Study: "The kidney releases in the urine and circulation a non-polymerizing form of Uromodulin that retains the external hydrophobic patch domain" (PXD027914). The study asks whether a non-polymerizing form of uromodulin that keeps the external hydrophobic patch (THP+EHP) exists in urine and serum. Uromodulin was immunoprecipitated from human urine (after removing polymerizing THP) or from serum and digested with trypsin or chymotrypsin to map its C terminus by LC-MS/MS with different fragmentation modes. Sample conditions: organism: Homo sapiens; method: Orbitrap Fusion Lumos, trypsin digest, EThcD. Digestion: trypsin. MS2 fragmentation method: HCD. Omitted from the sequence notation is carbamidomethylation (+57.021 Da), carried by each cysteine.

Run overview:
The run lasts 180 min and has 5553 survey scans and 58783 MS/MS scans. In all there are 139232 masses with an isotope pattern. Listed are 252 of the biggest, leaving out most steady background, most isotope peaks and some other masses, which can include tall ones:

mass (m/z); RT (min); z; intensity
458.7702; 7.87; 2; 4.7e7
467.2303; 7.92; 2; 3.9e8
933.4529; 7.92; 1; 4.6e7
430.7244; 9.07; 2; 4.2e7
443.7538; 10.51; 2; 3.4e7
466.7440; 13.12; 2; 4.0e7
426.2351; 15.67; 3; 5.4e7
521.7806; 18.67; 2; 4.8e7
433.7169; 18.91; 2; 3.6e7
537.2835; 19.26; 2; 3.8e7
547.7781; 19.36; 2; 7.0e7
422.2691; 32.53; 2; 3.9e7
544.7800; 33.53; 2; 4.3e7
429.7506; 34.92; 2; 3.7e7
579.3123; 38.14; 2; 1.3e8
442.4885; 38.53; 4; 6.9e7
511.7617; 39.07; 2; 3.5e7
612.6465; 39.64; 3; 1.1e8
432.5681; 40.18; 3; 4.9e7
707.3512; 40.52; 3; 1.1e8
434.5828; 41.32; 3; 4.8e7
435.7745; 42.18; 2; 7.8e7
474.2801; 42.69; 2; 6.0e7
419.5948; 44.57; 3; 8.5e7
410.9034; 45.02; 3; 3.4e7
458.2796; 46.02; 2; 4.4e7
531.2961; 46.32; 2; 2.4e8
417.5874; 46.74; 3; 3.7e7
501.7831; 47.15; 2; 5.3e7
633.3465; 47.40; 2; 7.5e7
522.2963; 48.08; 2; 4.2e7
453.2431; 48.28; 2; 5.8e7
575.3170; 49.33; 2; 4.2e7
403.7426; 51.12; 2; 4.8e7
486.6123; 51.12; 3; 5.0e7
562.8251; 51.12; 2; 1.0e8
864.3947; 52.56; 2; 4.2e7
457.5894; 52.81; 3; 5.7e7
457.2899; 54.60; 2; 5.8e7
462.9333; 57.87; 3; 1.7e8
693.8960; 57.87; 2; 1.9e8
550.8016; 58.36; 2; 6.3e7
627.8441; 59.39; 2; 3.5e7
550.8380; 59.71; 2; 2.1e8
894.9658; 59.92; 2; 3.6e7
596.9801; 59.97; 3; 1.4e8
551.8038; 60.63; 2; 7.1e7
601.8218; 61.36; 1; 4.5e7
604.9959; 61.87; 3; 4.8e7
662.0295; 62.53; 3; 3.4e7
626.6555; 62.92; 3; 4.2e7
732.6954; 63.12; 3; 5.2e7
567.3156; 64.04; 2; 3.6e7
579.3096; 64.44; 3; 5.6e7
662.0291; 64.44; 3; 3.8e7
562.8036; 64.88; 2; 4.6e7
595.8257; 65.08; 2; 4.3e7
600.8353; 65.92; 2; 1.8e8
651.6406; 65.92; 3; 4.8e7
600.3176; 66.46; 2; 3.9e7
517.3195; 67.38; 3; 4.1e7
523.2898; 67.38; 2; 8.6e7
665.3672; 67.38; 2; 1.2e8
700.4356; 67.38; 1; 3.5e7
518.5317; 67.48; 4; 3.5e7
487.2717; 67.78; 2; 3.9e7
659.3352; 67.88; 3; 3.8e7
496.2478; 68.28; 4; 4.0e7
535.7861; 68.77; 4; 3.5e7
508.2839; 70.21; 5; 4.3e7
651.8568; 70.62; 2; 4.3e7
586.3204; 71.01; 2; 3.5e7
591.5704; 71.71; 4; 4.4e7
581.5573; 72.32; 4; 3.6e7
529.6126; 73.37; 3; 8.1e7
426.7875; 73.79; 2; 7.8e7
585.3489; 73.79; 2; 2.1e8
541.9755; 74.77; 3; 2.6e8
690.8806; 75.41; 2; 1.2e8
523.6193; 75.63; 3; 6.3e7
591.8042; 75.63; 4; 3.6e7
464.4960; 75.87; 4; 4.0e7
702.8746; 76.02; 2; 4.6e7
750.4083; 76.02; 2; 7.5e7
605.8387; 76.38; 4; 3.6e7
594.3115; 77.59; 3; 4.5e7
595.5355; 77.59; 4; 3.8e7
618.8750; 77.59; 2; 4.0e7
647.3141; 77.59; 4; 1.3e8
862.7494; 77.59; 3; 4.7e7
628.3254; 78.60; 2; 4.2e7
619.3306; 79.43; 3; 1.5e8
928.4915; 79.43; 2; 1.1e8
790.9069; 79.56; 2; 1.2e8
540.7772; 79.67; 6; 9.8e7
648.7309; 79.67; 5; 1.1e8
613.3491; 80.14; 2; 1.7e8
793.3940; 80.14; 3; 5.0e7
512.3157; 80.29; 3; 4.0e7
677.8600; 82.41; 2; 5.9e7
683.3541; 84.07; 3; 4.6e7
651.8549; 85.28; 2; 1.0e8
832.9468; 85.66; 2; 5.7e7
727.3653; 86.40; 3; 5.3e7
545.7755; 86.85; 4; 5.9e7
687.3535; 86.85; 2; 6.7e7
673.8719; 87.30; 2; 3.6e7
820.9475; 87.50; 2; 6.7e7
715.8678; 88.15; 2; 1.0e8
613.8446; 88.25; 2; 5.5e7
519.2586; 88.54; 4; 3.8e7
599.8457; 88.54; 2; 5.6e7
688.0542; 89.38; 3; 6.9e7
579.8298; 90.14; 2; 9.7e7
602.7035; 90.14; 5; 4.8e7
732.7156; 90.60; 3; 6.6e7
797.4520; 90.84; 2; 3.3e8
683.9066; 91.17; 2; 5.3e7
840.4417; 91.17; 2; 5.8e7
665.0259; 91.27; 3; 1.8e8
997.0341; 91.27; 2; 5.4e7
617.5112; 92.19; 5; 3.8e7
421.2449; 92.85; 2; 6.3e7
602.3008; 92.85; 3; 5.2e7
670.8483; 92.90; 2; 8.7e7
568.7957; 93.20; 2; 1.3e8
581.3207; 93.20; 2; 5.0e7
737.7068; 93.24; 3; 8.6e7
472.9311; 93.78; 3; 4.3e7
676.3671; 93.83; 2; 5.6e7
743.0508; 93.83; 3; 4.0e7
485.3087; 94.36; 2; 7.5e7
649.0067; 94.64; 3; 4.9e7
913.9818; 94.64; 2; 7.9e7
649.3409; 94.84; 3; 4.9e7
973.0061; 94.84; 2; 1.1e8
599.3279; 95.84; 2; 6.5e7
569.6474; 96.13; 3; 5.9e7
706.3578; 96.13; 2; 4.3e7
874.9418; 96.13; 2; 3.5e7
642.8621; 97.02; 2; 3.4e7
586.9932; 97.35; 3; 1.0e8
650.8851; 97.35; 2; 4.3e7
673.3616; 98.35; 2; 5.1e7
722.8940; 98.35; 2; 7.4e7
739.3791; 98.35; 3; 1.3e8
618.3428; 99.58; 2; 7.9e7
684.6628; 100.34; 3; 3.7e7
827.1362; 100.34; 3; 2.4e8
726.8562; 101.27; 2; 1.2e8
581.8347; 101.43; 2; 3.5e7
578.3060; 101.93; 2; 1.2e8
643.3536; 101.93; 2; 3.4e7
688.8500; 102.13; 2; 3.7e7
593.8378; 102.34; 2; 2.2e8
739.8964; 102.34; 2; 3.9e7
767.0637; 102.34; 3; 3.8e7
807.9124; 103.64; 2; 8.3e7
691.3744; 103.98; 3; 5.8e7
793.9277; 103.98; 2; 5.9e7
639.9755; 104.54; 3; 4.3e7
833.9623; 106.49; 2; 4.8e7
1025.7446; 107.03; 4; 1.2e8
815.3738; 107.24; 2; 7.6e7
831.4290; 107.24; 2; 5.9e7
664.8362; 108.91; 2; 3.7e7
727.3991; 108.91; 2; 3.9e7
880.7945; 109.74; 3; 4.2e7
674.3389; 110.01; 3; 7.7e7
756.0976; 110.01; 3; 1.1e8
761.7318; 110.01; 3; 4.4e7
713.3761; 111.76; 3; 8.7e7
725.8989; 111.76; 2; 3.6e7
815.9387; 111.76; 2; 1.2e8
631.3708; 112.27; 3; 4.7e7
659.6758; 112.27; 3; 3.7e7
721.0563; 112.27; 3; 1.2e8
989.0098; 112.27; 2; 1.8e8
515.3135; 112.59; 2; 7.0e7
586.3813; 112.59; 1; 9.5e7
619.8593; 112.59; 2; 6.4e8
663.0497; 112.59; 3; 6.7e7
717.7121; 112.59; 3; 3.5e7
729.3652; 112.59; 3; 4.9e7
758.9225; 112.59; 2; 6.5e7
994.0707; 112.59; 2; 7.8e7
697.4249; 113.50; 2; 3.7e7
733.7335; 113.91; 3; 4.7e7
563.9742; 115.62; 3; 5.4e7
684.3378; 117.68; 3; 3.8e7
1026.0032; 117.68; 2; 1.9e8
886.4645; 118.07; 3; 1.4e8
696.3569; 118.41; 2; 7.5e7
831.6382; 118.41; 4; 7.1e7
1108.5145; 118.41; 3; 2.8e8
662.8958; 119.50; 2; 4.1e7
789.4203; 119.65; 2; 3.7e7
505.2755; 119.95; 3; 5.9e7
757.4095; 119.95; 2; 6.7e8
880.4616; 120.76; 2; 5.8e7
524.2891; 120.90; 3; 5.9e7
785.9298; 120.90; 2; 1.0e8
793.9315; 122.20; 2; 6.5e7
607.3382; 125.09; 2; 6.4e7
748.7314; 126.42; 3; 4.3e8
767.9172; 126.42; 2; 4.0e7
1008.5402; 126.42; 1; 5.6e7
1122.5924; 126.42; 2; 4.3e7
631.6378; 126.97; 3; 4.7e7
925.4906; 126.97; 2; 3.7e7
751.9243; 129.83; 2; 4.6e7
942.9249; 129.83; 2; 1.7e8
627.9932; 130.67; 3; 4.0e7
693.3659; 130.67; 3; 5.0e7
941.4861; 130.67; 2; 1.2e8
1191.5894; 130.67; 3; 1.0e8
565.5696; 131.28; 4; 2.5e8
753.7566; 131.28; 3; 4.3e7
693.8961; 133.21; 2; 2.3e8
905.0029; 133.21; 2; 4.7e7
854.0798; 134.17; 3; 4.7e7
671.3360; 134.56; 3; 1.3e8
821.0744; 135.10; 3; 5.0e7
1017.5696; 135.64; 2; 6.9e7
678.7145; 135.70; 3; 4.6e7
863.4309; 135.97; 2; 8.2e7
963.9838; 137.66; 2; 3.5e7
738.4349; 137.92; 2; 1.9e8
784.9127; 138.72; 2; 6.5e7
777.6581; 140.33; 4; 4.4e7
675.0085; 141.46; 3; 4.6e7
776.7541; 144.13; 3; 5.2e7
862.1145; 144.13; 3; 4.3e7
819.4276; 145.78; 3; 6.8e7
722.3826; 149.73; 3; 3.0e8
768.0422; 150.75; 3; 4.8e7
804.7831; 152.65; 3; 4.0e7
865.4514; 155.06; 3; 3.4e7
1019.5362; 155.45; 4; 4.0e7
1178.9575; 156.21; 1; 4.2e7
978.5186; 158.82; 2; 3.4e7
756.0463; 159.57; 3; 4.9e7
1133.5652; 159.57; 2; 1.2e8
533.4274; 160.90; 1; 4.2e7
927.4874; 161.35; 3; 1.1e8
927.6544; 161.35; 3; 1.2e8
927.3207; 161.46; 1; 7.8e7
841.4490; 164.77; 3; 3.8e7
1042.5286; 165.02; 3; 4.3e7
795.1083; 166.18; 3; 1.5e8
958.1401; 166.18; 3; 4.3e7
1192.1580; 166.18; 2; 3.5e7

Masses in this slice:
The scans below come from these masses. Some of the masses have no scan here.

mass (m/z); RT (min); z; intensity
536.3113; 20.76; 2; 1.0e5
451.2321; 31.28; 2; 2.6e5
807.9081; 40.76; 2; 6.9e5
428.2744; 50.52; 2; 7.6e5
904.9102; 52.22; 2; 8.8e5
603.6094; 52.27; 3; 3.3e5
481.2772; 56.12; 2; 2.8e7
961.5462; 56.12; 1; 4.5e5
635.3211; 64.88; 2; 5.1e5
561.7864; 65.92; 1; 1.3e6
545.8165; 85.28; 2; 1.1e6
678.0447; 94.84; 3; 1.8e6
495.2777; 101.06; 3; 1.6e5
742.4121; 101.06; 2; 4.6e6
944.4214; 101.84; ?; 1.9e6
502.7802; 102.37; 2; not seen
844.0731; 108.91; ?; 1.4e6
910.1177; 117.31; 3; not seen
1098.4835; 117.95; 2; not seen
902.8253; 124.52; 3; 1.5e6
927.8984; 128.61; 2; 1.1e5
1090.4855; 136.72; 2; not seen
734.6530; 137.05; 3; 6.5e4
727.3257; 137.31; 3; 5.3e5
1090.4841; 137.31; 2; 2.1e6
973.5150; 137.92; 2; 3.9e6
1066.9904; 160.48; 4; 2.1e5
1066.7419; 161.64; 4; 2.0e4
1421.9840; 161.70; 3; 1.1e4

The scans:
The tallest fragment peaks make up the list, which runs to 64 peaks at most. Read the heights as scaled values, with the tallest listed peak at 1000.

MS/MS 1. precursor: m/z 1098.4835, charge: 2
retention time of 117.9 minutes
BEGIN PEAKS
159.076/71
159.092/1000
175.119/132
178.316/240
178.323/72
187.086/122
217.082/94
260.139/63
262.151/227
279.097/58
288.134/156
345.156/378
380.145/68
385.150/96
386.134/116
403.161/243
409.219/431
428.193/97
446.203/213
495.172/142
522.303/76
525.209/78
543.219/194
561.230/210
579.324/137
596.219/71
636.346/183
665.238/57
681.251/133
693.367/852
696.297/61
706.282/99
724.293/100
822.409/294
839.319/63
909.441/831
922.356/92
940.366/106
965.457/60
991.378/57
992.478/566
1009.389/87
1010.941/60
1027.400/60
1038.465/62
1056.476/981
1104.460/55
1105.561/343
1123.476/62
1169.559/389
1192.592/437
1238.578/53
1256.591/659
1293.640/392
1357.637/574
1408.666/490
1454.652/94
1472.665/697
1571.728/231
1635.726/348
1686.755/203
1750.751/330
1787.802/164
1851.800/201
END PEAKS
ID: SAWTDYDTSIM(+15.99)SEGGGIFSR 0.99
Fragment matches: b2 = 159.076 | imm W = 159.092 | y1 = 175.119 | int(TD) = 217.082 | int(WT-CO) = 260.139 | y2 = 262.151 | int(DY) = 279.097 | int(WT) = 288.134 | b3 = 345.156 | int(TDY) = 380.145 | int(WTD-H2O) = 385.150 | int(WTD) = 403.161 | y3 = 409.219 | b4-H2O = 428.193 | b4 = 446.203 | int(TDYD) = 495.172 | y4 = 522.303 | b5-H2O = 543.219 | b5 = 561.230 | y5 = 579.324 | y6 = 636.346 | y7 = 693.367 | a6 = 696.297 | b6-H2O = 706.282 | b6 = 724.293 | y8 = 822.409 | b7 = 839.319 | y9 = 909.441 | b8-H2O = 922.356 | b8 = 940.366 | y10-CH4SO = 992.478 | b9-H2O = 1009.389 | y18-NH3^2+ = 1010.941 | b9 = 1027.400 | y10-H2O = 1038.465 | y10 = 1056.476 | y11-CH4SO = 1105.561 | y11 = 1169.559 | y12-CH4SO = 1192.592 | y12-H2O = 1238.578 | y12 = 1256.591 | y13-CH4SO = 1293.640 | y13 = 1357.637 | y14-CH4SO = 1408.666 | y14-H2O = 1454.652 | y14 = 1472.665 | y15-CH4SO = 1571.728 | y15 = 1635.726 | y16-CH4SO = 1686.755 | y16 = 1750.751 | y17-CH4SO = 1787.802 | y17 = 1851.800

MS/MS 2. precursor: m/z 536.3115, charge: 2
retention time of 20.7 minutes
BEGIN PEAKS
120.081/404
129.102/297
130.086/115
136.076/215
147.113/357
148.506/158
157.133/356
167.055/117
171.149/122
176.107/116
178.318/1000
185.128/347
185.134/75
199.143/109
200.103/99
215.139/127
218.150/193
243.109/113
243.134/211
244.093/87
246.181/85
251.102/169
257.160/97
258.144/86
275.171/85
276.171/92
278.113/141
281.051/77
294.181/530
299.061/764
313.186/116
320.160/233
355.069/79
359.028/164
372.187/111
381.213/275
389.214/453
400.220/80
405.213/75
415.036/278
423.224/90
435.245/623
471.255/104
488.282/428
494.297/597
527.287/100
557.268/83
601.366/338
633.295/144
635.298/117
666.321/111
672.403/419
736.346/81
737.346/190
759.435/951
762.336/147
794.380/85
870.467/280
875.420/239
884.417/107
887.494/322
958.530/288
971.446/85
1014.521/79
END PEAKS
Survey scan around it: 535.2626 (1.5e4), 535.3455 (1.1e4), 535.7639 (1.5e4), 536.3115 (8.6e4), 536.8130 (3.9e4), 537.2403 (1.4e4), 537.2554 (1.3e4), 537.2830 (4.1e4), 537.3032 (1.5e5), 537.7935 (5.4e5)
ID: LAQSALVNQK 0.99
Fragment matches: y1-H2O = 129.102 | y1-NH3 = 130.086 | y1 = 147.113 | a2 = 157.133 | b2 = 185.128 | int(AQ) = 200.103 | int(NQ) = 243.109 | y2-H2O = 257.160 | y2-NH3 = 258.144 | y2 = 275.171 | b3 = 313.186 | y3-NH3 = 372.187 | y3 = 389.214 | b4 = 400.220 | y8-H2O^2+ = 435.245 | b5 = 471.255 | y4 = 488.282 | y5 = 601.366 | y6 = 672.403 | y7 = 759.435 | y8-NH3 = 870.467 | y8 = 887.494 | y9 = 958.530

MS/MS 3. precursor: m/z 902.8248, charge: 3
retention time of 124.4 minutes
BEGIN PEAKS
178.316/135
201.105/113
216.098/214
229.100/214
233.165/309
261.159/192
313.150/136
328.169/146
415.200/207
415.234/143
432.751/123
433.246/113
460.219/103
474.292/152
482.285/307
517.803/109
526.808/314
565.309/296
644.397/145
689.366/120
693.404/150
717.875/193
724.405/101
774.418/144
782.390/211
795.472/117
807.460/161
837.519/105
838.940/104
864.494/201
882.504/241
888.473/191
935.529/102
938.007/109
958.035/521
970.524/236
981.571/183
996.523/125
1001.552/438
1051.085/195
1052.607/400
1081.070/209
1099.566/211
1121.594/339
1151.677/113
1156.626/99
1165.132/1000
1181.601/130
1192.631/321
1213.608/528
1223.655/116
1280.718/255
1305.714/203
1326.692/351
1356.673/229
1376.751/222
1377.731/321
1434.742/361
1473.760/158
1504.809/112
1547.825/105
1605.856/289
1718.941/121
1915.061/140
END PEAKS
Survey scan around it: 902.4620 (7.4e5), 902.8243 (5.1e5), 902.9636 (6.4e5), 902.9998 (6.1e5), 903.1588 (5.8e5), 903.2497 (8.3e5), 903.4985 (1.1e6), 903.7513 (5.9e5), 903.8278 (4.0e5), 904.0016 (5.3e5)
ID: FIATLGTQVVELGPVNATIHQVNER 0.99
Fragment matches: a2 = 233.165 | b2 = 261.159 | b4-H2O = 415.234 | b4 = 433.246 | y12^2+ = 689.366 | y13^2+ = 717.875 | y14^2+ = 774.418 | y6 = 782.390 | y15^2+ = 838.940 | y16^2+ = 888.473 | y17^2+ = 938.007 | y8 = 996.523 | y20^2+ = 1081.070 | y10 = 1181.601 | y23^2+ = 1223.655 | y12 = 1377.731 | y13 = 1434.742 | y14 = 1547.825
Probable co-eluting peptide: NIAGKPILSVAVEPFASPVITQALAGEEIKPSPHK, 4+, precursor 903.01. Ions: y5 = 565.309 | y6 = 693.404 | y8 = 935.529 | y10 = 1121.594 | y11 = 1192.631 | y12 = 1305.714 | y13 = 1376.751 | y14 = 1504.809 | y15 = 1605.856 | y16 = 1718.941 | y18 = 1915.061

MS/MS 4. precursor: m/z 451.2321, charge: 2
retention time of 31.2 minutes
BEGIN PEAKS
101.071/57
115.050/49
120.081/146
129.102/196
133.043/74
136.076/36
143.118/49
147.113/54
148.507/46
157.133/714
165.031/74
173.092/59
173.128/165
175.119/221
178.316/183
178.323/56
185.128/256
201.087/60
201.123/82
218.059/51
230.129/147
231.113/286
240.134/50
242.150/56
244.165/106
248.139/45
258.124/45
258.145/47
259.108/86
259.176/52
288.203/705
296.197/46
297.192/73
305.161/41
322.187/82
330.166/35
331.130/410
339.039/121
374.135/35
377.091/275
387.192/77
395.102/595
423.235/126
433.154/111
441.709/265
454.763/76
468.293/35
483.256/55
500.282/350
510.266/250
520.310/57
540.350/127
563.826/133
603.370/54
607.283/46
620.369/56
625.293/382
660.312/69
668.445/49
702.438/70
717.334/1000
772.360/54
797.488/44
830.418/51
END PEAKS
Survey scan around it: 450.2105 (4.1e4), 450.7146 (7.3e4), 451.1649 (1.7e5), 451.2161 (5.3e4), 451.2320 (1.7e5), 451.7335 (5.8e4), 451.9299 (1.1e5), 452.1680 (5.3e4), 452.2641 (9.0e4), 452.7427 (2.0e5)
ID: ALGCPDIR 0.99
Fragment matches: imm C(cam) = 133.043 | a2 = 157.133 | y1 = 175.119 | b2 = 185.128 | b3 = 242.150 | y2 = 288.203 | y4-NH3 = 483.256 | y4 = 500.282 | y5 = 660.312 | y6 = 717.334 | y7 = 830.418

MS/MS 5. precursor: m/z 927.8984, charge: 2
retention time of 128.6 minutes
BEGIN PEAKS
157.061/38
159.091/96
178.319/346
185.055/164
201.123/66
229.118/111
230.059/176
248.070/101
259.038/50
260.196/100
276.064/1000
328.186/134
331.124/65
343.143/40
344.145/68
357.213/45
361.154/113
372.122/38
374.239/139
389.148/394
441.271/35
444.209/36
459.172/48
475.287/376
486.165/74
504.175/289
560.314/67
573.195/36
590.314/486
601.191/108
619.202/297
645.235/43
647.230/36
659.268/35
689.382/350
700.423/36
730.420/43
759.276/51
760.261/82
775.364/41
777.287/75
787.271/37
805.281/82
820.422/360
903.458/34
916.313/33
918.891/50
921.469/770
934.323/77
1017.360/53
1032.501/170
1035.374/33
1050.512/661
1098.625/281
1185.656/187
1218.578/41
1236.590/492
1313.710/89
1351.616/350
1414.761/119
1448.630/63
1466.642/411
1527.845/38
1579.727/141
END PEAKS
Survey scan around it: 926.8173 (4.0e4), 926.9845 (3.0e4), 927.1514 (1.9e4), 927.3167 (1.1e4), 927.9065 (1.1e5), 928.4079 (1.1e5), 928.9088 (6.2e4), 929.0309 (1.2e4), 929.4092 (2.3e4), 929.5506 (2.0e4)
ID: CDLDDWETMVDTNIK 0.99
Fragment matches: imm W = 159.091 | int(DL-CO) = 201.123 | int(DL) = 229.118 | a2 = 248.070 | y2 = 260.196 | b2 = 276.064 | int(DTN) = 331.124 | int(DLD) = 344.145 | y3-NH3 = 357.213 | a3 = 361.154 | y3 = 374.239 | b3 = 389.148 | int(DTNI) = 444.209 | int(DLDD) = 459.172 | y4 = 475.287 | b4-H2O = 486.165 | b4 = 504.175 | y5 = 590.314 | b5-H2O = 601.191 | b5 = 619.202 | y6 = 689.382 | a6 = 777.287 | b6-H2O = 787.271 | b6 = 805.281 | y7 = 820.422 | y8-H2O = 903.458 | b7-H2O = 916.313 | precursor-H2O^2+ = 918.891 | y8 = 921.469 | b7 = 934.323 | b8-H2O = 1017.360 | y9-H2O = 1032.501 | b8 = 1035.374 | y9 = 1050.512 | y10-H2O = 1218.578 | y10 = 1236.590 | y11 = 1351.616 | y12-H2O = 1448.630 | y12 = 1466.642 | y13 = 1579.727

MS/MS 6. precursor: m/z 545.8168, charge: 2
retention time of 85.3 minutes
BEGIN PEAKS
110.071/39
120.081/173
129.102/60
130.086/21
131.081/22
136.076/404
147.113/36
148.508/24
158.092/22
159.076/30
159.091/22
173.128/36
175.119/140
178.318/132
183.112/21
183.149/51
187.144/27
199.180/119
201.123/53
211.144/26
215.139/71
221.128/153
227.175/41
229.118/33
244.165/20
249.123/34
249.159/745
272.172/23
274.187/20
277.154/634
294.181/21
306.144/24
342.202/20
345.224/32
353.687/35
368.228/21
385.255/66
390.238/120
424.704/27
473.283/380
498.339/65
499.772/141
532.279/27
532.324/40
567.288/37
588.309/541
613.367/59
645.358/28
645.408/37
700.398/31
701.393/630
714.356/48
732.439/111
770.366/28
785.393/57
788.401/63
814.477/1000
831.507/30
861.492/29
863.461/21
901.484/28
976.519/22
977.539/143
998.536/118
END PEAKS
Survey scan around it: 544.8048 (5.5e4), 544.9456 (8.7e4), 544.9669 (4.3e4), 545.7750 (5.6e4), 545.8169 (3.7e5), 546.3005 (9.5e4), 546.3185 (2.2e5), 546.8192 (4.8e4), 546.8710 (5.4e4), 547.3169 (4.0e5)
ID: LYLIDGAGIR 0.99
Fragment matches: imm Y = 136.076 | y1-NH3 = 158.092 | y1 = 175.119 | int(LI-CO) = 199.180 | int(ID-CO) = 201.123 | int(LI) = 227.175 | int(ID) = 229.118 | a2 = 249.159 | b2 = 277.154 | int(LID) = 342.202 | y3 = 345.224 | b3 = 390.238 | y5 = 473.283 | y6 = 588.309 | y7 = 701.393 | y8 = 814.477 | y9 = 977.539

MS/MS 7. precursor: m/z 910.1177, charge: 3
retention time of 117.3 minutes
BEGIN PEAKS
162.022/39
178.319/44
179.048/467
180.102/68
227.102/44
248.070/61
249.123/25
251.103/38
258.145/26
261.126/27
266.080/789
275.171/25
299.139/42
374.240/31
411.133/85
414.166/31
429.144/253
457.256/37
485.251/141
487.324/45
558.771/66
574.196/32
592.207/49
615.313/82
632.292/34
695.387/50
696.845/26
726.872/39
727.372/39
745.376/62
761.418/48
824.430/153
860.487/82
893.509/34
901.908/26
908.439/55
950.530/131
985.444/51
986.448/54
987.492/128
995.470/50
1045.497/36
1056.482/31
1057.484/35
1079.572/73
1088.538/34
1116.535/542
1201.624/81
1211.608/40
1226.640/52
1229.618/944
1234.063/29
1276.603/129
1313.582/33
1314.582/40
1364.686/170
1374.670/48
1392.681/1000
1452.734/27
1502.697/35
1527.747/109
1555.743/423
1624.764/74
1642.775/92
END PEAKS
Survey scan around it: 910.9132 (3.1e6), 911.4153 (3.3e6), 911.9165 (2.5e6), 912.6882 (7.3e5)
ID: KAEAFTLVGDEDPEFEGGSYVLVQK 0.90
Fragment matches: y2-NH3 = 258.145 | y2 = 275.171 | y3 = 374.240 | y4 = 487.324 | y13^2+ = 726.872 | y13^2+ isotope = 727.372 | b7 = 761.418 | b8 = 860.487 | y8 = 893.509 | y9 = 950.530 | y10 = 1079.572 | y11 = 1226.640 | b12 = 1276.603 | y13 = 1452.734 | b14 = 1502.697
Probable co-eluting peptide: TFVHPLEYELYYSC, 2+, precursor 910.91. Ions: y1 = 179.048 | b2 = 249.123 | y2 = 266.080 | y3 = 429.144 | b4 = 485.251 | y4 = 592.207 | b6 = 695.387 | b7 = 824.430 | b8 = 987.492 | b9 = 1116.535 | b10 = 1229.618 | b11 = 1392.681 | b12 = 1555.743 | b13 = 1642.775

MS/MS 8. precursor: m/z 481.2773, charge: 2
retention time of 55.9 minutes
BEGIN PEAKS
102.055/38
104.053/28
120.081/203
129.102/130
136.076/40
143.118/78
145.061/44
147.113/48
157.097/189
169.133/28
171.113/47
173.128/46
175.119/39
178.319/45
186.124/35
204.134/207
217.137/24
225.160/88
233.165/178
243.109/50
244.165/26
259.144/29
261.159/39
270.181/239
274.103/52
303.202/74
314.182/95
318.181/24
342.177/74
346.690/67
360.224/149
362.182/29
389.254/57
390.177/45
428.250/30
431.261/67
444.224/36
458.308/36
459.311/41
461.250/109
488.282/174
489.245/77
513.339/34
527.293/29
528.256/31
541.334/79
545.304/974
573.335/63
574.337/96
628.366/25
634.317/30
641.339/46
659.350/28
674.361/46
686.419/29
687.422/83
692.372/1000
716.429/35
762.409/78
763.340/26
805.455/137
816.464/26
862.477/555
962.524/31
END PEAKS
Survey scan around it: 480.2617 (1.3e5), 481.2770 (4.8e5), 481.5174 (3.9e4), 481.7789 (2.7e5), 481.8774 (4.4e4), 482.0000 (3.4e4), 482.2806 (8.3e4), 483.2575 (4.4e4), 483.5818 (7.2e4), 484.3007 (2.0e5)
ID: VGLFGGAGVGK 0.99
Fragment matches: imm F = 120.081 | a2 = 129.102 | int(GL-CO) = 143.118 | y1 = 147.113 | b2 = 157.097 | int(GL) = 171.113 | y2-H2O = 186.124 | y2 = 204.134 | int(LF-CO) = 233.165 | int(GGAG) = 243.109 | int(LF) = 261.159 | b3 = 270.181 | y3 = 303.202 | int(GLF) = 318.181 | y8^2+ = 346.690 | y4 = 360.224 | y5 = 431.261 | y6 = 488.282 | y7 = 545.304 | b8-H2O = 641.339 | b8 = 659.350 | y8 = 692.372 | y9 = 805.455 | y10 = 862.477
Probable co-eluting peptide: SGELDALVR, 2+, precursor 480.26. Ions: b2 = 145.061 | y1 = 175.119 | b3 = 274.103 | y4 = 458.308 | y5 = 573.335 | y6 = 686.419

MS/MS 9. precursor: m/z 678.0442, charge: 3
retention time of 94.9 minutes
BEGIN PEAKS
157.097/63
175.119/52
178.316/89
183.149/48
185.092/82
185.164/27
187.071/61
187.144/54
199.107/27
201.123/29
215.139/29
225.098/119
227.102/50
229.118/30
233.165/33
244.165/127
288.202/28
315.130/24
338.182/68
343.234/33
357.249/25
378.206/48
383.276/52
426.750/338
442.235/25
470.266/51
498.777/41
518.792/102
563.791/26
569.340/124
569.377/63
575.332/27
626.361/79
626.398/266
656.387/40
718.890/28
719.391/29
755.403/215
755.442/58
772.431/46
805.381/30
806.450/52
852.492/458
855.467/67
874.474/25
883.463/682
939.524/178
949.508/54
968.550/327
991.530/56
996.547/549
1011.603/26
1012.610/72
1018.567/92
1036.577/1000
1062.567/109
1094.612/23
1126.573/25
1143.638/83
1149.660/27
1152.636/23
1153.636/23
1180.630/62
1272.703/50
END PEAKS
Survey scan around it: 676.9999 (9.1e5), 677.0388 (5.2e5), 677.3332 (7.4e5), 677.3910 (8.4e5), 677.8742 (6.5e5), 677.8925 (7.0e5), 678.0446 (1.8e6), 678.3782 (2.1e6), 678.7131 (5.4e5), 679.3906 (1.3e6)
ID: RLLGEGEQLPSPEGPLAIR 0.99
Fragment matches: int(PS-CO) = 157.097 | y1 = 175.119 | int(PS) = 185.092 | int(GE) = 187.071 | int(PE-CO) = 199.107 | int(PE) = 227.102 | y2 = 288.202 | int(GEQ) = 315.130 | b7^2+ = 378.206 | b3 = 383.276 | y8^2+ = 426.750 | b8^2+ = 442.235 | y9^2+ = 470.266 | b9^2+ = 498.777 | y10^2+ = 518.792 | b5 = 569.340 | y5 = 569.377 | y11^2+ = 575.332 | b6 = 626.361 | y6 = 626.398 | b7 = 755.403 | y7 = 755.442 | y8 = 852.492 | a8 = 855.467 | b8 = 883.463 | y9 = 939.524 | a9 = 968.550 | b9 = 996.547 | y10-H2O = 1018.567 | y10 = 1036.577 | y11 = 1149.660 | a11 = 1152.636 | a11 isotope = 1153.636 | b11 = 1180.630
Probable co-eluting peptide: SHLVVLGNAAHSLHPIAGQGFNLSLR, 4+, precursor 677.87. Ions: b2 = 225.098 | b3 = 338.182 | y7 = 806.450 | y9 = 991.530 | y10 = 1062.567 | y12 = 1272.703

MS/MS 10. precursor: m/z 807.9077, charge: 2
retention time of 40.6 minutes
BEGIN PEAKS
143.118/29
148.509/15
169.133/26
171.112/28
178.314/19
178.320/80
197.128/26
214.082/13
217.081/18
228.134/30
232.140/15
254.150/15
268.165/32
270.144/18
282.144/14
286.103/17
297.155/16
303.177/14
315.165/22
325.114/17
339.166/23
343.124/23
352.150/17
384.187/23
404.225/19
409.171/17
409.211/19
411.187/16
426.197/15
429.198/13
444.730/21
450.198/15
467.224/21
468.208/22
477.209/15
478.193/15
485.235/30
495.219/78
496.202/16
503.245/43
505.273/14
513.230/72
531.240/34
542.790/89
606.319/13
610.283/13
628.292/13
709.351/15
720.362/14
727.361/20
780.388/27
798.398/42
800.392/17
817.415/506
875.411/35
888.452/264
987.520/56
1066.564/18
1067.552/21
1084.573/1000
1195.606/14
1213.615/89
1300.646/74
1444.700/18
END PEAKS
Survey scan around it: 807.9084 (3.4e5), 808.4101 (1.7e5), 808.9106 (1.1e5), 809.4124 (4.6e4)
ID: GLGSSEPVAPNTTTAGR 0.99
Fragment matches: a2 = 143.118 | int(PV-CO) = 169.133 | b2 = 171.112 | int(PV) = 197.128 | int(SE) = 217.081 | b3 = 228.134 | y2 = 232.140 | int(PVA) = 268.165 | b4-H2O = 297.155 | y3 = 303.177 | b4 = 315.165 | b5-H2O = 384.187 | y4 = 404.225 | y8^2+ = 409.211 | y9^2+ = 444.730 | a6 = 503.245 | y5 = 505.273 | b6-H2O = 513.230 | b6 = 531.240 | y11^2+ = 542.790 | y6 = 606.319 | b7-H2O = 610.283 | b7 = 628.292 | b8-H2O = 709.351 | y7 = 720.362 | b8 = 727.361 | b9-H2O = 780.388 | b9 = 798.398 | y8-NH3 = 800.392 | y8 = 817.415 | y9 = 888.452 | y10 = 987.520 | y11-H2O = 1066.564 | y11-NH3 = 1067.552 | y11 = 1084.573 | y12-H2O = 1195.606 | y12 = 1213.615 | y13 = 1300.646 | y15 = 1444.700

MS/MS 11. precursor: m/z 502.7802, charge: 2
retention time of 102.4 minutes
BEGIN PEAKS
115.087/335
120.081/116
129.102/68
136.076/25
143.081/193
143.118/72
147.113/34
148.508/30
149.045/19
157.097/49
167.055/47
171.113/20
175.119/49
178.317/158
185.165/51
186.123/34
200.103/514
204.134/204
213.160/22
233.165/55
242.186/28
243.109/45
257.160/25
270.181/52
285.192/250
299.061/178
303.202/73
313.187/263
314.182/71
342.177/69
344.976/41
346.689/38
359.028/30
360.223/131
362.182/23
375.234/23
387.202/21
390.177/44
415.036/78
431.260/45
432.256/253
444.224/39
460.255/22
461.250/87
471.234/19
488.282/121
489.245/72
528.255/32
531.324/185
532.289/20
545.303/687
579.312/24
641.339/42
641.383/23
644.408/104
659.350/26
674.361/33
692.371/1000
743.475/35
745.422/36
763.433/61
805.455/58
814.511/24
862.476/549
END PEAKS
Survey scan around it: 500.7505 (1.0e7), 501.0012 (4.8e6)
Relative to scan 8, the neutral mass is about 43.01 Da heavier. Recurring here: that scan's y4, y5, y6, y7, y8, y8^2+, y9 and y10. Shifted by that mass: scan 8's b2 to 200.103, b3 to 313.187.
ID: (+43.01)-VGLFGGAGVGK 0.85; alternatively anything else 0.15
Fragment matches: a1 = 115.087 | imm F = 120.081 | y1-H2O = 129.102 | b1 = 143.081 | int(GL-CO) = 143.118 | y1 = 147.113 | int(GV) = 157.097 | int(GL) = 171.113 | y2-H2O = 186.123 | b2 = 200.103 | y2 = 204.134 | int(GGAG) = 243.109 | a3 = 285.192 | y3 = 303.202 | b3 = 313.187 | y8^2+ = 346.689 | y4 = 360.223 | y5 = 431.260 | b4 = 460.255 | y6 = 488.282 | y7 = 545.303 | y8 = 692.371 | y9 = 805.455 | y10 = 862.476

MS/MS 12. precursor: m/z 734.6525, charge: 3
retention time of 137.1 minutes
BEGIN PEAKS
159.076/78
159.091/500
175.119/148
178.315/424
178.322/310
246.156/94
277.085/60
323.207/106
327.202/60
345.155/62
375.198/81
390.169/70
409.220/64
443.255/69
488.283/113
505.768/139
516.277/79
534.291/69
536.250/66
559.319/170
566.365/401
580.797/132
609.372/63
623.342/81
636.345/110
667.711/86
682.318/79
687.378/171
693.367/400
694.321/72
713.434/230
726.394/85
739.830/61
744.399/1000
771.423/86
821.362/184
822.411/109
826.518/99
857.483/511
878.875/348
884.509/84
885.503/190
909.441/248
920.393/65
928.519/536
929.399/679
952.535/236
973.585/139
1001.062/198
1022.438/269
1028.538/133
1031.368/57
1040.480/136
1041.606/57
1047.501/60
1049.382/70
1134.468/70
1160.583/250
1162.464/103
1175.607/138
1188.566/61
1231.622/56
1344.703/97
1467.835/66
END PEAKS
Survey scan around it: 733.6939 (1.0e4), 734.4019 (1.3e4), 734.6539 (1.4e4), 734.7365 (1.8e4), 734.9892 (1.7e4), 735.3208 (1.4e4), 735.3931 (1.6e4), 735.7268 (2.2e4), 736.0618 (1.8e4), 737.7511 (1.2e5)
Relative to scan 1, the neutral mass is about 5.98 Da heavier. Recurring here: scan 1's b2, b3, y1, y3, y6, y7, y8 and y9.
ID: SAWTDYDTSIMSEGGGIFSR + a sodium ion in place of a proton (+21.982 Da) (site open) 0.90
Fragment matches: b2 = 159.076 | imm W = 159.091 | y1 = 175.119 | b3 = 345.155 | y3 = 409.220 | y6 = 636.345 | y7 = 693.367 | y14^2+ = 739.830 | y15^2+ = 821.362 | y8 = 822.411 | y16^2+ = 878.875 | y9 = 909.441 | y17-H2O^2+ = 920.393 | y17^2+ = 929.399 | y18^2+ = 1022.438 | b9-H2O = 1031.368 | y10 = 1040.480 | b9 = 1049.382 | a10 = 1134.468 | b10 = 1162.464

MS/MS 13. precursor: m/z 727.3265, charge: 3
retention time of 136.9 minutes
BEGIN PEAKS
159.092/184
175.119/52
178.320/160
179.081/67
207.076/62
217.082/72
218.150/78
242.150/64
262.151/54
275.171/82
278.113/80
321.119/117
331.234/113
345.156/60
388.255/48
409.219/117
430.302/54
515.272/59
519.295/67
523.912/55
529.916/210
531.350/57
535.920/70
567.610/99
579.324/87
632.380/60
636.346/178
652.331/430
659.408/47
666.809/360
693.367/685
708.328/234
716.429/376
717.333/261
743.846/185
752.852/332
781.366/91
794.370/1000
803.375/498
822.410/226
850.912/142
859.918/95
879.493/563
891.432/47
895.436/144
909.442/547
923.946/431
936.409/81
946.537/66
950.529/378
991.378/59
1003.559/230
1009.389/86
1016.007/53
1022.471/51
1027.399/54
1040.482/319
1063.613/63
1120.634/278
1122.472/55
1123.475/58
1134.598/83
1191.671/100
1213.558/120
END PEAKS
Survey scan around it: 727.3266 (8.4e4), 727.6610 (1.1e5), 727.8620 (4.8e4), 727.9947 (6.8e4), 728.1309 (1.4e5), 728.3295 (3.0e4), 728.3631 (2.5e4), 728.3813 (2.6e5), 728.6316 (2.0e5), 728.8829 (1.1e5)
Against scan 1, the neutral mass is about 15.99 Da lighter. Recurring here: scan 1's y1, y2, y3, y5, y6, y7, y8 and y9. Moved by the same mass: that scan's y10 to 1040.482.
ID: SAWTDYDTSIMSEGGGIFSR 0.99
Fragment matches: imm W = 159.092 | y1 = 175.119 | y2 = 262.151 | b3 = 345.156 | y3 = 409.219 | y5 = 579.324 | y6 = 636.346 | y7 = 693.367 | y8 = 822.410 | y9-H2O = 891.432 | y9 = 909.442 | b9-H2O = 1009.389 | y10-H2O = 1022.471 | b9 = 1027.399 | y10 = 1040.482 | b10-H2O = 1122.472 | b10-H2O isotope = 1123.475
Probable co-eluting peptide: RNPFHPFSSFDTATLAGLAYGQTVLAK, 4+, precursor 728.13. Ions: y2 = 218.150 | y3 = 331.234 | y4 = 430.302 | b4 = 515.272 | y5 = 531.350 | b5 = 652.331 | y6 = 659.408 | y7 = 716.429 | y8 = 879.493 | y9 = 950.529 | y10 = 1063.613 | y11 = 1120.634 | y12 = 1191.671

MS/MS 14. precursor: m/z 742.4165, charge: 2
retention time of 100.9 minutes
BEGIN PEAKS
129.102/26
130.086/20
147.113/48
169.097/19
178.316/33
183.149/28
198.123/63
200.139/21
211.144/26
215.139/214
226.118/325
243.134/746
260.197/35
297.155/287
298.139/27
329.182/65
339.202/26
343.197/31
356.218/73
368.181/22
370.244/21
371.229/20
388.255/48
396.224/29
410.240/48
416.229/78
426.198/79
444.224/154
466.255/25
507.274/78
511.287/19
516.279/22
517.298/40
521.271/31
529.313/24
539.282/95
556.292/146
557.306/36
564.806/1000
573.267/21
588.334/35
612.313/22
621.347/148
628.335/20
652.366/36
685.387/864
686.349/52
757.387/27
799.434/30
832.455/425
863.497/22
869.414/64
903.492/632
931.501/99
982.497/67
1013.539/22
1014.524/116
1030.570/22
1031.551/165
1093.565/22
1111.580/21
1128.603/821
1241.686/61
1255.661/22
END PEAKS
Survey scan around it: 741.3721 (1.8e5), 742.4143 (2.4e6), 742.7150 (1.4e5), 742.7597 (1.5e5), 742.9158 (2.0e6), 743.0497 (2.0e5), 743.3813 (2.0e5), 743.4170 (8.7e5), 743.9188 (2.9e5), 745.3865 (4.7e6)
ID: LELPQAFPAEQIK 0.90
Fragment matches: y1-H2O = 129.102 | y1-NH3 = 130.086 | y1 = 147.113 | int(PA) = 169.097 | int(LP-CO) = 183.149 | int(PQ-CO) = 198.123 | int(LP) = 211.144 | a2 = 215.139 | int(PQ) = 226.118 | b2 = 243.134 | y2 = 260.197 | int(PQA) = 297.155 | int(PAE) = 298.139 | int(LPQ) = 339.202 | y6^2+ = 343.197 | b3 = 356.218 | y3-H2O = 370.244 | y3-NH3 = 371.229 | y3 = 388.255 | int(LPQA) = 410.240 | int(PAEQ) = 426.198 | int(PQAF) = 444.224 | y9-H2O^2+ = 507.274 | y9^2+ = 516.279 | y4 = 517.298 | int(PAEQI) = 539.282 | y10-NH3^2+ = 556.292 | y10^2+ = 564.806 | y5 = 588.334 | int(PQAFPA) = 612.313 | y11^2+ = 621.347 | b6 = 652.366 | y6 = 685.387 | b7 = 799.434 | y7 = 832.455 | y8 = 903.492 | y9-H2O = 1013.539 | y9-NH3 = 1014.524 | y9 = 1031.551 | y10-NH3 = 1111.580 | y10 = 1128.603 | y11 = 1241.686

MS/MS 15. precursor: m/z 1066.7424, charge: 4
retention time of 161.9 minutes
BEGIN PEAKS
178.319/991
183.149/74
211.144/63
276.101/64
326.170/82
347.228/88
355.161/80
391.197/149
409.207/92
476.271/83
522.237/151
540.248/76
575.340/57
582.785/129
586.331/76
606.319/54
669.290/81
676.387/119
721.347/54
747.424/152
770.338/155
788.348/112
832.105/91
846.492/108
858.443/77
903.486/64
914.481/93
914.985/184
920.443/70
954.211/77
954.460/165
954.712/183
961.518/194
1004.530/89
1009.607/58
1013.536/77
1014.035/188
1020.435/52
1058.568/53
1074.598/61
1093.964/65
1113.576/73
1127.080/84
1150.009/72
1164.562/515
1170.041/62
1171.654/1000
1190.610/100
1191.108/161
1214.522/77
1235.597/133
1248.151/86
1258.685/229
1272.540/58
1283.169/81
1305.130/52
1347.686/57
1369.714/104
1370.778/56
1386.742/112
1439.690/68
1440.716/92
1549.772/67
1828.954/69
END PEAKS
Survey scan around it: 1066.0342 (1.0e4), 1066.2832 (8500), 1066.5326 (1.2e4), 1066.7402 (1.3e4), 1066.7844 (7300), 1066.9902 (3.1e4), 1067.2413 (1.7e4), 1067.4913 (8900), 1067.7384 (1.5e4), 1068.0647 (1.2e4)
ID: EPISMETPIGDDEDSHLGDFIEDSTM(+15.99)QSPIDVATVESLK 0.90
Fragment matches: int(PID) = 326.170 | y3 = 347.228 | b4-H2O = 409.207 | y4 = 476.271 | b5-H2O = 540.248 | y5 = 575.340 | y11^2+ = 586.331 | b6-H2O = 669.290 | y6 = 676.387 | y7 = 747.424 | b7-H2O = 770.338 | b7 = 788.348 | y8 = 846.492 | y9 = 961.518 | y10 = 1074.598 | b21^2+ = 1150.009 | y11 = 1171.654 | b22^2+ = 1214.522 | y12 = 1258.685 | y13-NH3 = 1369.714 | y13 = 1386.742

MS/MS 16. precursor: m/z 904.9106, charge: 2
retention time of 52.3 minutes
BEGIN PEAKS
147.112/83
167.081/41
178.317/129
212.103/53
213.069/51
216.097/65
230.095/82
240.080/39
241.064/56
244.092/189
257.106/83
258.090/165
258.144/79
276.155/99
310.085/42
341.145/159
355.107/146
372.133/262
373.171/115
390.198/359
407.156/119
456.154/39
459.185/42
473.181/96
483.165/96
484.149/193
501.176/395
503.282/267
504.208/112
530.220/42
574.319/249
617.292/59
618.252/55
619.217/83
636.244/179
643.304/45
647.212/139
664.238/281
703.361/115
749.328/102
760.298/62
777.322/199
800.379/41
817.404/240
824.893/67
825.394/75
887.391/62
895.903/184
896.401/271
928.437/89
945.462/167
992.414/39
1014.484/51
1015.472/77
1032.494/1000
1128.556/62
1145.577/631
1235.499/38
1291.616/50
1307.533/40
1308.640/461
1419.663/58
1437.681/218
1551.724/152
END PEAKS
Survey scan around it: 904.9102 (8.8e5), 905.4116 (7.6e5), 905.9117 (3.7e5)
ID: CPNEYLSQNEALNEK 0.99
Fragment matches: y1 = 147.112 | int(PN) = 212.103 | int(SQ) = 216.097 | a2 = 230.095 | b2-H2O = 240.080 | int(NE) = 244.092 | b2 = 258.090 | y2-H2O = 258.144 | y2 = 276.155 | int(PNE) = 341.145 | b3-NH3 = 355.107 | b3 = 372.133 | y3-NH3 = 373.171 | y3 = 390.198 | int(NEY) = 407.156 | int(SQNE) = 459.185 | a4 = 473.181 | b4-H2O = 483.165 | b4-NH3 = 484.149 | b4 = 501.176 | y4 = 503.282 | int(PNEY) = 504.208 | y5 = 574.319 | int(PNEYL) = 617.292 | a5 = 636.244 | b5-NH3 = 647.212 | b5 = 664.238 | y6 = 703.361 | a6 = 749.328 | b6-NH3 = 760.298 | b6 = 777.322 | y7-NH3 = 800.379 | y7 = 817.404 | y14^2+ = 824.893 | y14^2+ isotope = 825.394 | precursor-H2O^2+ = 895.903 | precursor-NH3^2+ = 896.401 | y8-NH3 = 928.437 | y8 = 945.462 | b8 = 992.414 | y9-H2O = 1014.484 | y9-NH3 = 1015.472 | y9 = 1032.494 | y10-NH3 = 1128.556 | y10 = 1145.577 | b10 = 1235.499 | y11-NH3 = 1291.616 | y11 = 1308.640 | y12-H2O = 1419.663 | y12 = 1437.681 | y13 = 1551.724

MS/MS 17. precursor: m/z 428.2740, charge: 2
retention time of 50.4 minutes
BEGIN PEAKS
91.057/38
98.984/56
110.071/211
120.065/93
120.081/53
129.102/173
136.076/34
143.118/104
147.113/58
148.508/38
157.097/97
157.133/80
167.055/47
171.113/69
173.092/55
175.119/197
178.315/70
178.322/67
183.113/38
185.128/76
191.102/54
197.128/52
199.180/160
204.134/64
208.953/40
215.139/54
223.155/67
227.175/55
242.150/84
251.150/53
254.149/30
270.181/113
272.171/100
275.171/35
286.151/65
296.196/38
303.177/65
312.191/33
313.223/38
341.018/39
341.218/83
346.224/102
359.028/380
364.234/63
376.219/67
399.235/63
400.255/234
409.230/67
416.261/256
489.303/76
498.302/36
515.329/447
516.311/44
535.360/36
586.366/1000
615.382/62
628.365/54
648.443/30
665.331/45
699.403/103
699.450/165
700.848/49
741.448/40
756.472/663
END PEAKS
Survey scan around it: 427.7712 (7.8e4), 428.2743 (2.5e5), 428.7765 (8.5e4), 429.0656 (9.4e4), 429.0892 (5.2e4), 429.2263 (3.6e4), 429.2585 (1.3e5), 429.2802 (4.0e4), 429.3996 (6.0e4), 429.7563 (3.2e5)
ID: VGIAVLQR 0.99
Fragment matches: a2 = 129.102 | int(GI-CO) = 143.118 | b2 = 157.097 | int(IA-CO) = 157.133 | int(GI) = 171.113 | y1 = 175.119 | int(IA) = 185.128 | int(LQ) = 242.150 | b3 = 270.181 | y2-NH3 = 286.151 | y2 = 303.177 | a4 = 313.223 | b4 = 341.218 | y3-NH3 = 399.235 | y3 = 416.261 | y4-NH3 = 498.302 | y4 = 515.329 | b6-H2O = 535.360 | y5 = 586.366 | y6 = 699.450 | y7 = 756.472

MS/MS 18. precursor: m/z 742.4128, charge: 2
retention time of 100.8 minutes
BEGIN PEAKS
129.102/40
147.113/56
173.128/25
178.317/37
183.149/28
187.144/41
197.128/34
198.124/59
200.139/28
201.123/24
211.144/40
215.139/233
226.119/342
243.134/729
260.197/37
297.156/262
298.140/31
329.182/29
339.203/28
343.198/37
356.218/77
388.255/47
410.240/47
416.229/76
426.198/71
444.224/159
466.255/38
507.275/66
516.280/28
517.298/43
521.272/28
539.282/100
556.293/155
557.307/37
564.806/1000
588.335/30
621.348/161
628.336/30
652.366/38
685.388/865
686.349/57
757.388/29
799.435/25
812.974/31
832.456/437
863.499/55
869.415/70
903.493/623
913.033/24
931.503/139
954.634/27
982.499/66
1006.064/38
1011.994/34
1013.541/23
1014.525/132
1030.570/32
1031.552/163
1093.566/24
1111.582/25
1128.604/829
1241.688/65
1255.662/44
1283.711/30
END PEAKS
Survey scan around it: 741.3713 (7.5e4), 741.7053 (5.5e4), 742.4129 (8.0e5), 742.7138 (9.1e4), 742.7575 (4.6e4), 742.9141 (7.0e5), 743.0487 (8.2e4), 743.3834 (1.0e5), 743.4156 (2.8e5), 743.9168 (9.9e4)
The same precursor as scan 14 and at about the same time. Shared peaks include scan 14's y7, y8, y9, y9^2+, y10, y10^2+, y11 and y11^2+.
ID: LELPQAFPAEQIK 0.99
Fragment matches: y1-H2O = 129.102 | y1 = 147.113 | int(LP-CO) = 183.149 | int(PQ-CO) = 198.124 | int(LP) = 211.144 | a2 = 215.139 | int(PQ) = 226.119 | b2 = 243.134 | y2 = 260.197 | int(PQA) = 297.156 | int(PAE) = 298.140 | int(LPQ) = 339.203 | y6^2+ = 343.198 | b3 = 356.218 | y3 = 388.255 | int(LPQA) = 410.240 | int(PAEQ) = 426.198 | int(PQAF) = 444.224 | y9-H2O^2+ = 507.275 | y9^2+ = 516.280 | y4 = 517.298 | int(PAEQI) = 539.282 | y10-NH3^2+ = 556.293 | y10^2+ = 564.806 | y5 = 588.335 | y11^2+ = 621.348 | b6 = 652.366 | y6 = 685.388 | b7 = 799.435 | y7 = 832.456 | y8 = 903.493 | y9-H2O = 1013.541 | y9-NH3 = 1014.525 | y9 = 1031.552 | y10-NH3 = 1111.582 | y10 = 1128.604 | y11 = 1241.688

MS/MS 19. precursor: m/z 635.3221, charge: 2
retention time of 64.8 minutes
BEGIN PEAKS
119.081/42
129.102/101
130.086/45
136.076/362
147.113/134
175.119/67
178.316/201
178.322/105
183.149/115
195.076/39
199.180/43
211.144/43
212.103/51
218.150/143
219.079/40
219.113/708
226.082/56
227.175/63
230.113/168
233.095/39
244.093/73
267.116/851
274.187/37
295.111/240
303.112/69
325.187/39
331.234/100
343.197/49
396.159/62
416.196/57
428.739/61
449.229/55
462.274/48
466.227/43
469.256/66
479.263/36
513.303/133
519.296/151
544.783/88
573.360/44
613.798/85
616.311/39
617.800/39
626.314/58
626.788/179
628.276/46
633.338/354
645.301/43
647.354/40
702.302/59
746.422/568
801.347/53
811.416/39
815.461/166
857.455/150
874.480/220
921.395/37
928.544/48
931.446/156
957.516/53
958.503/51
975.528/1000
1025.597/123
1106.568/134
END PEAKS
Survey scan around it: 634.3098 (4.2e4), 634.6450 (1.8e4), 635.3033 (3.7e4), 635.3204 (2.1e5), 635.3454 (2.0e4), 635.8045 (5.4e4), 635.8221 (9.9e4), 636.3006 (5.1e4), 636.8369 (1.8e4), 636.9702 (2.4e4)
ID: YMTQLNGMIAK 0.99
Fragment matches: y1-H2O = 129.102 | y1-NH3 = 130.086 | imm Y = 136.076 | y1 = 147.113 | int(TQ-H2O) = 212.103 | y2 = 218.150 | int(TQ) = 230.113 | int(MT) = 233.095 | a2 = 267.116 | b2 = 295.111 | int(NGM) = 303.112 | int(TQL-H2O) = 325.187 | y3 = 331.234 | int(TQL) = 343.197 | b3 = 396.159 | int(LNGM) = 416.196 | y4 = 462.274 | y9-H2O^2+ = 479.263 | y5 = 519.296 | y10-H2O^2+ = 544.783 | y6-NH3 = 616.311 | precursor-H2O^2+ = 626.314 | y6 = 633.338 | y7 = 746.422 | y8-NH3 = 857.455 | y8 = 874.480 | b8-H2O = 921.395 | y9-H2O = 957.516 | y9-NH3 = 958.503 | y9 = 975.528 | y10 = 1106.568

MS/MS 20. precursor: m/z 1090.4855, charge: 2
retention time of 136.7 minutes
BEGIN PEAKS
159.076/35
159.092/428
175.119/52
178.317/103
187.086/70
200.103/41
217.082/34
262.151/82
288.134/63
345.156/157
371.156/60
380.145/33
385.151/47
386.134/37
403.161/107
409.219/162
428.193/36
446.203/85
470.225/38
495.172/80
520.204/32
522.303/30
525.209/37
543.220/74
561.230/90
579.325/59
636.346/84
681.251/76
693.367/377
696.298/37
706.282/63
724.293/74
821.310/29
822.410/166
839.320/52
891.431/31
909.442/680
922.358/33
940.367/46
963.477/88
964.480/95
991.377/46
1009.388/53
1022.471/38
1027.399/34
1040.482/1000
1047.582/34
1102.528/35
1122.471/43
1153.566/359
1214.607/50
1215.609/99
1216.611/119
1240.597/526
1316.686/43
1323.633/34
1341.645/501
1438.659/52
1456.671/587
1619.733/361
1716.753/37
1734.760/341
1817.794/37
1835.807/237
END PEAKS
The same neutral mass as scan 13, in a different charge state and at about the same time. The peaks in common include that scan's y2, y3, y5, y6, y7, y8, y9 and y10.
ID: SAWTDYDTSIMSEGGGIFSR 0.99
Fragment matches: b2 = 159.076 | imm W = 159.092 | y1 = 175.119 | int(TD) = 217.082 | y2 = 262.151 | int(WT) = 288.134 | b3 = 345.156 | int(TDY) = 380.145 | int(WTD-H2O) = 385.151 | int(WTD) = 403.161 | y3 = 409.219 | b4-H2O = 428.193 | b4 = 446.203 | int(TDYD) = 495.172 | y4 = 522.303 | b5-H2O = 543.220 | b5 = 561.230 | y5 = 579.325 | y6 = 636.346 | y7 = 693.367 | a6 = 696.298 | b6-H2O = 706.282 | b6 = 724.293 | b7-H2O = 821.310 | y8 = 822.410 | b7 = 839.320 | y9-H2O = 891.431 | y9 = 909.442 | b8-H2O = 922.358 | b8 = 940.367 | b9-H2O = 1009.388 | y10-H2O = 1022.471 | b9 = 1027.399 | y10 = 1040.482 | b10-H2O = 1122.471 | y11 = 1153.566 | y12 = 1240.597 | y13-H2O = 1323.633 | y13 = 1341.645 | y14-H2O = 1438.659 | y14 = 1456.671 | y15 = 1619.733 | y16-H2O = 1716.753 | y16 = 1734.760 | y17-H2O = 1817.794 | y17 = 1835.807

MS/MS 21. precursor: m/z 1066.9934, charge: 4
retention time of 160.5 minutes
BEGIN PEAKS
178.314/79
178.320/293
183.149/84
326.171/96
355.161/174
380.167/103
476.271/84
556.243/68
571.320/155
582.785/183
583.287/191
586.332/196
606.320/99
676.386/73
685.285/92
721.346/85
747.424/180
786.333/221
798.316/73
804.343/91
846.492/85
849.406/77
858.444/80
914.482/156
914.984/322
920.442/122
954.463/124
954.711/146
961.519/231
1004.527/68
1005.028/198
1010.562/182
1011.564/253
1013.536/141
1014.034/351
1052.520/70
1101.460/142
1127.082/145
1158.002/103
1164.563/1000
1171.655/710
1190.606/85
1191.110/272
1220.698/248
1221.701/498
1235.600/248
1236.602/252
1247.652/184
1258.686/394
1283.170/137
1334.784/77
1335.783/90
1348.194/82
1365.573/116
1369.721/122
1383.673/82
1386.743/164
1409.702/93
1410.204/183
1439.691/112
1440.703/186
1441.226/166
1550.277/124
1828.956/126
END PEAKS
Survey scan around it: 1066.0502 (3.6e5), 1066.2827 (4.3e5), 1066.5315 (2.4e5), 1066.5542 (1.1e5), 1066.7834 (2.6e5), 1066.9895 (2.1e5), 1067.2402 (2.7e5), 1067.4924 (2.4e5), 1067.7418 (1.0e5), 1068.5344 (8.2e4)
ID: EPISM(+15.99)ETPIGDDEDSHLGDFIEDSTMQSPIDVATVESLK picked at isotope +1 0.90
Fragment matches: int(PID) = 326.171 | y4 = 476.271 | b5-H2O = 556.243 | y11^2+ = 586.332 | y6 = 676.386 | b6-H2O = 685.285 | y7 = 747.424 | b7-H2O = 786.333 | b7 = 804.343 | y8 = 846.492 | y9 = 961.519 | b20^2+ = 1101.460 | b21^2+ = 1158.002 | y11 = 1171.655 | y12 = 1258.686 | y13-NH3 = 1369.721 | y13 = 1386.743

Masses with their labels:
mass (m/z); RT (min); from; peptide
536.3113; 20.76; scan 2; LAQSALVNQK
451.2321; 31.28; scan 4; ALGCPDIR
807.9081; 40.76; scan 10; GLGSSEPVAPNTTTAGR
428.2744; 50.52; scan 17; VGIAVLQR
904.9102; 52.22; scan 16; CPNEYLSQNEALNEK
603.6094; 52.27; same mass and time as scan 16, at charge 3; CPNEYLSQNEALNEK
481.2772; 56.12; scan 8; VGLFGGAGVGK
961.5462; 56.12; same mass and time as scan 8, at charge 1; VGLFGGAGVGK
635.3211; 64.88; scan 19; YMTQLNGMIAK
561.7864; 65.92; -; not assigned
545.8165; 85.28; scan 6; LYLIDGAGIR
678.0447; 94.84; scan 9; RLLGEGEQLPSPEGPLAIR
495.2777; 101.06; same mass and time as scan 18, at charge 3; LELPQAFPAEQIK
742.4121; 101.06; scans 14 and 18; LELPQAFPAEQIK
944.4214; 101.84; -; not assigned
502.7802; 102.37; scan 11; (+43.01)-VGLFGGAGVGK
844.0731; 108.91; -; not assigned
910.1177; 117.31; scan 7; KAEAFTLVGDEDPEFEGGSYVLVQK
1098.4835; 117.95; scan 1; SAWTDYDTSIM(+15.99)SEGGGIFSR
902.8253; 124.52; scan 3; FIATLGTQVVELGPVNATIHQVNER
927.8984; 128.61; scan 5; CDLDDWETMVDTNIK
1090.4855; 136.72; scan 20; SAWTDYDTSIMSEGGGIFSR
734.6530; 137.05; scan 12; SAWTDYDTSIMSEGGGIFSR, carrying a sodium ion in place of a proton (+21.982 Da) at an undetermined site
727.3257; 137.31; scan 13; SAWTDYDTSIMSEGGGIFSR
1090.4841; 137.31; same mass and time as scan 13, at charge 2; SAWTDYDTSIMSEGGGIFSR
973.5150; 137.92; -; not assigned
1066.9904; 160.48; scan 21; EPISM(+15.99)ETPIGDDEDSHLGDFIEDSTMQSPIDVATVESLK picked at isotope +1
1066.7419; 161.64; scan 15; EPISMETPIGDDEDSHLGDFIEDSTM(+15.99)QSPIDVATVESLK
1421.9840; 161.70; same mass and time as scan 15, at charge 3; EPISMETPIGDDEDSHLGDFIEDSTM(+15.99)QSPIDVATVESLK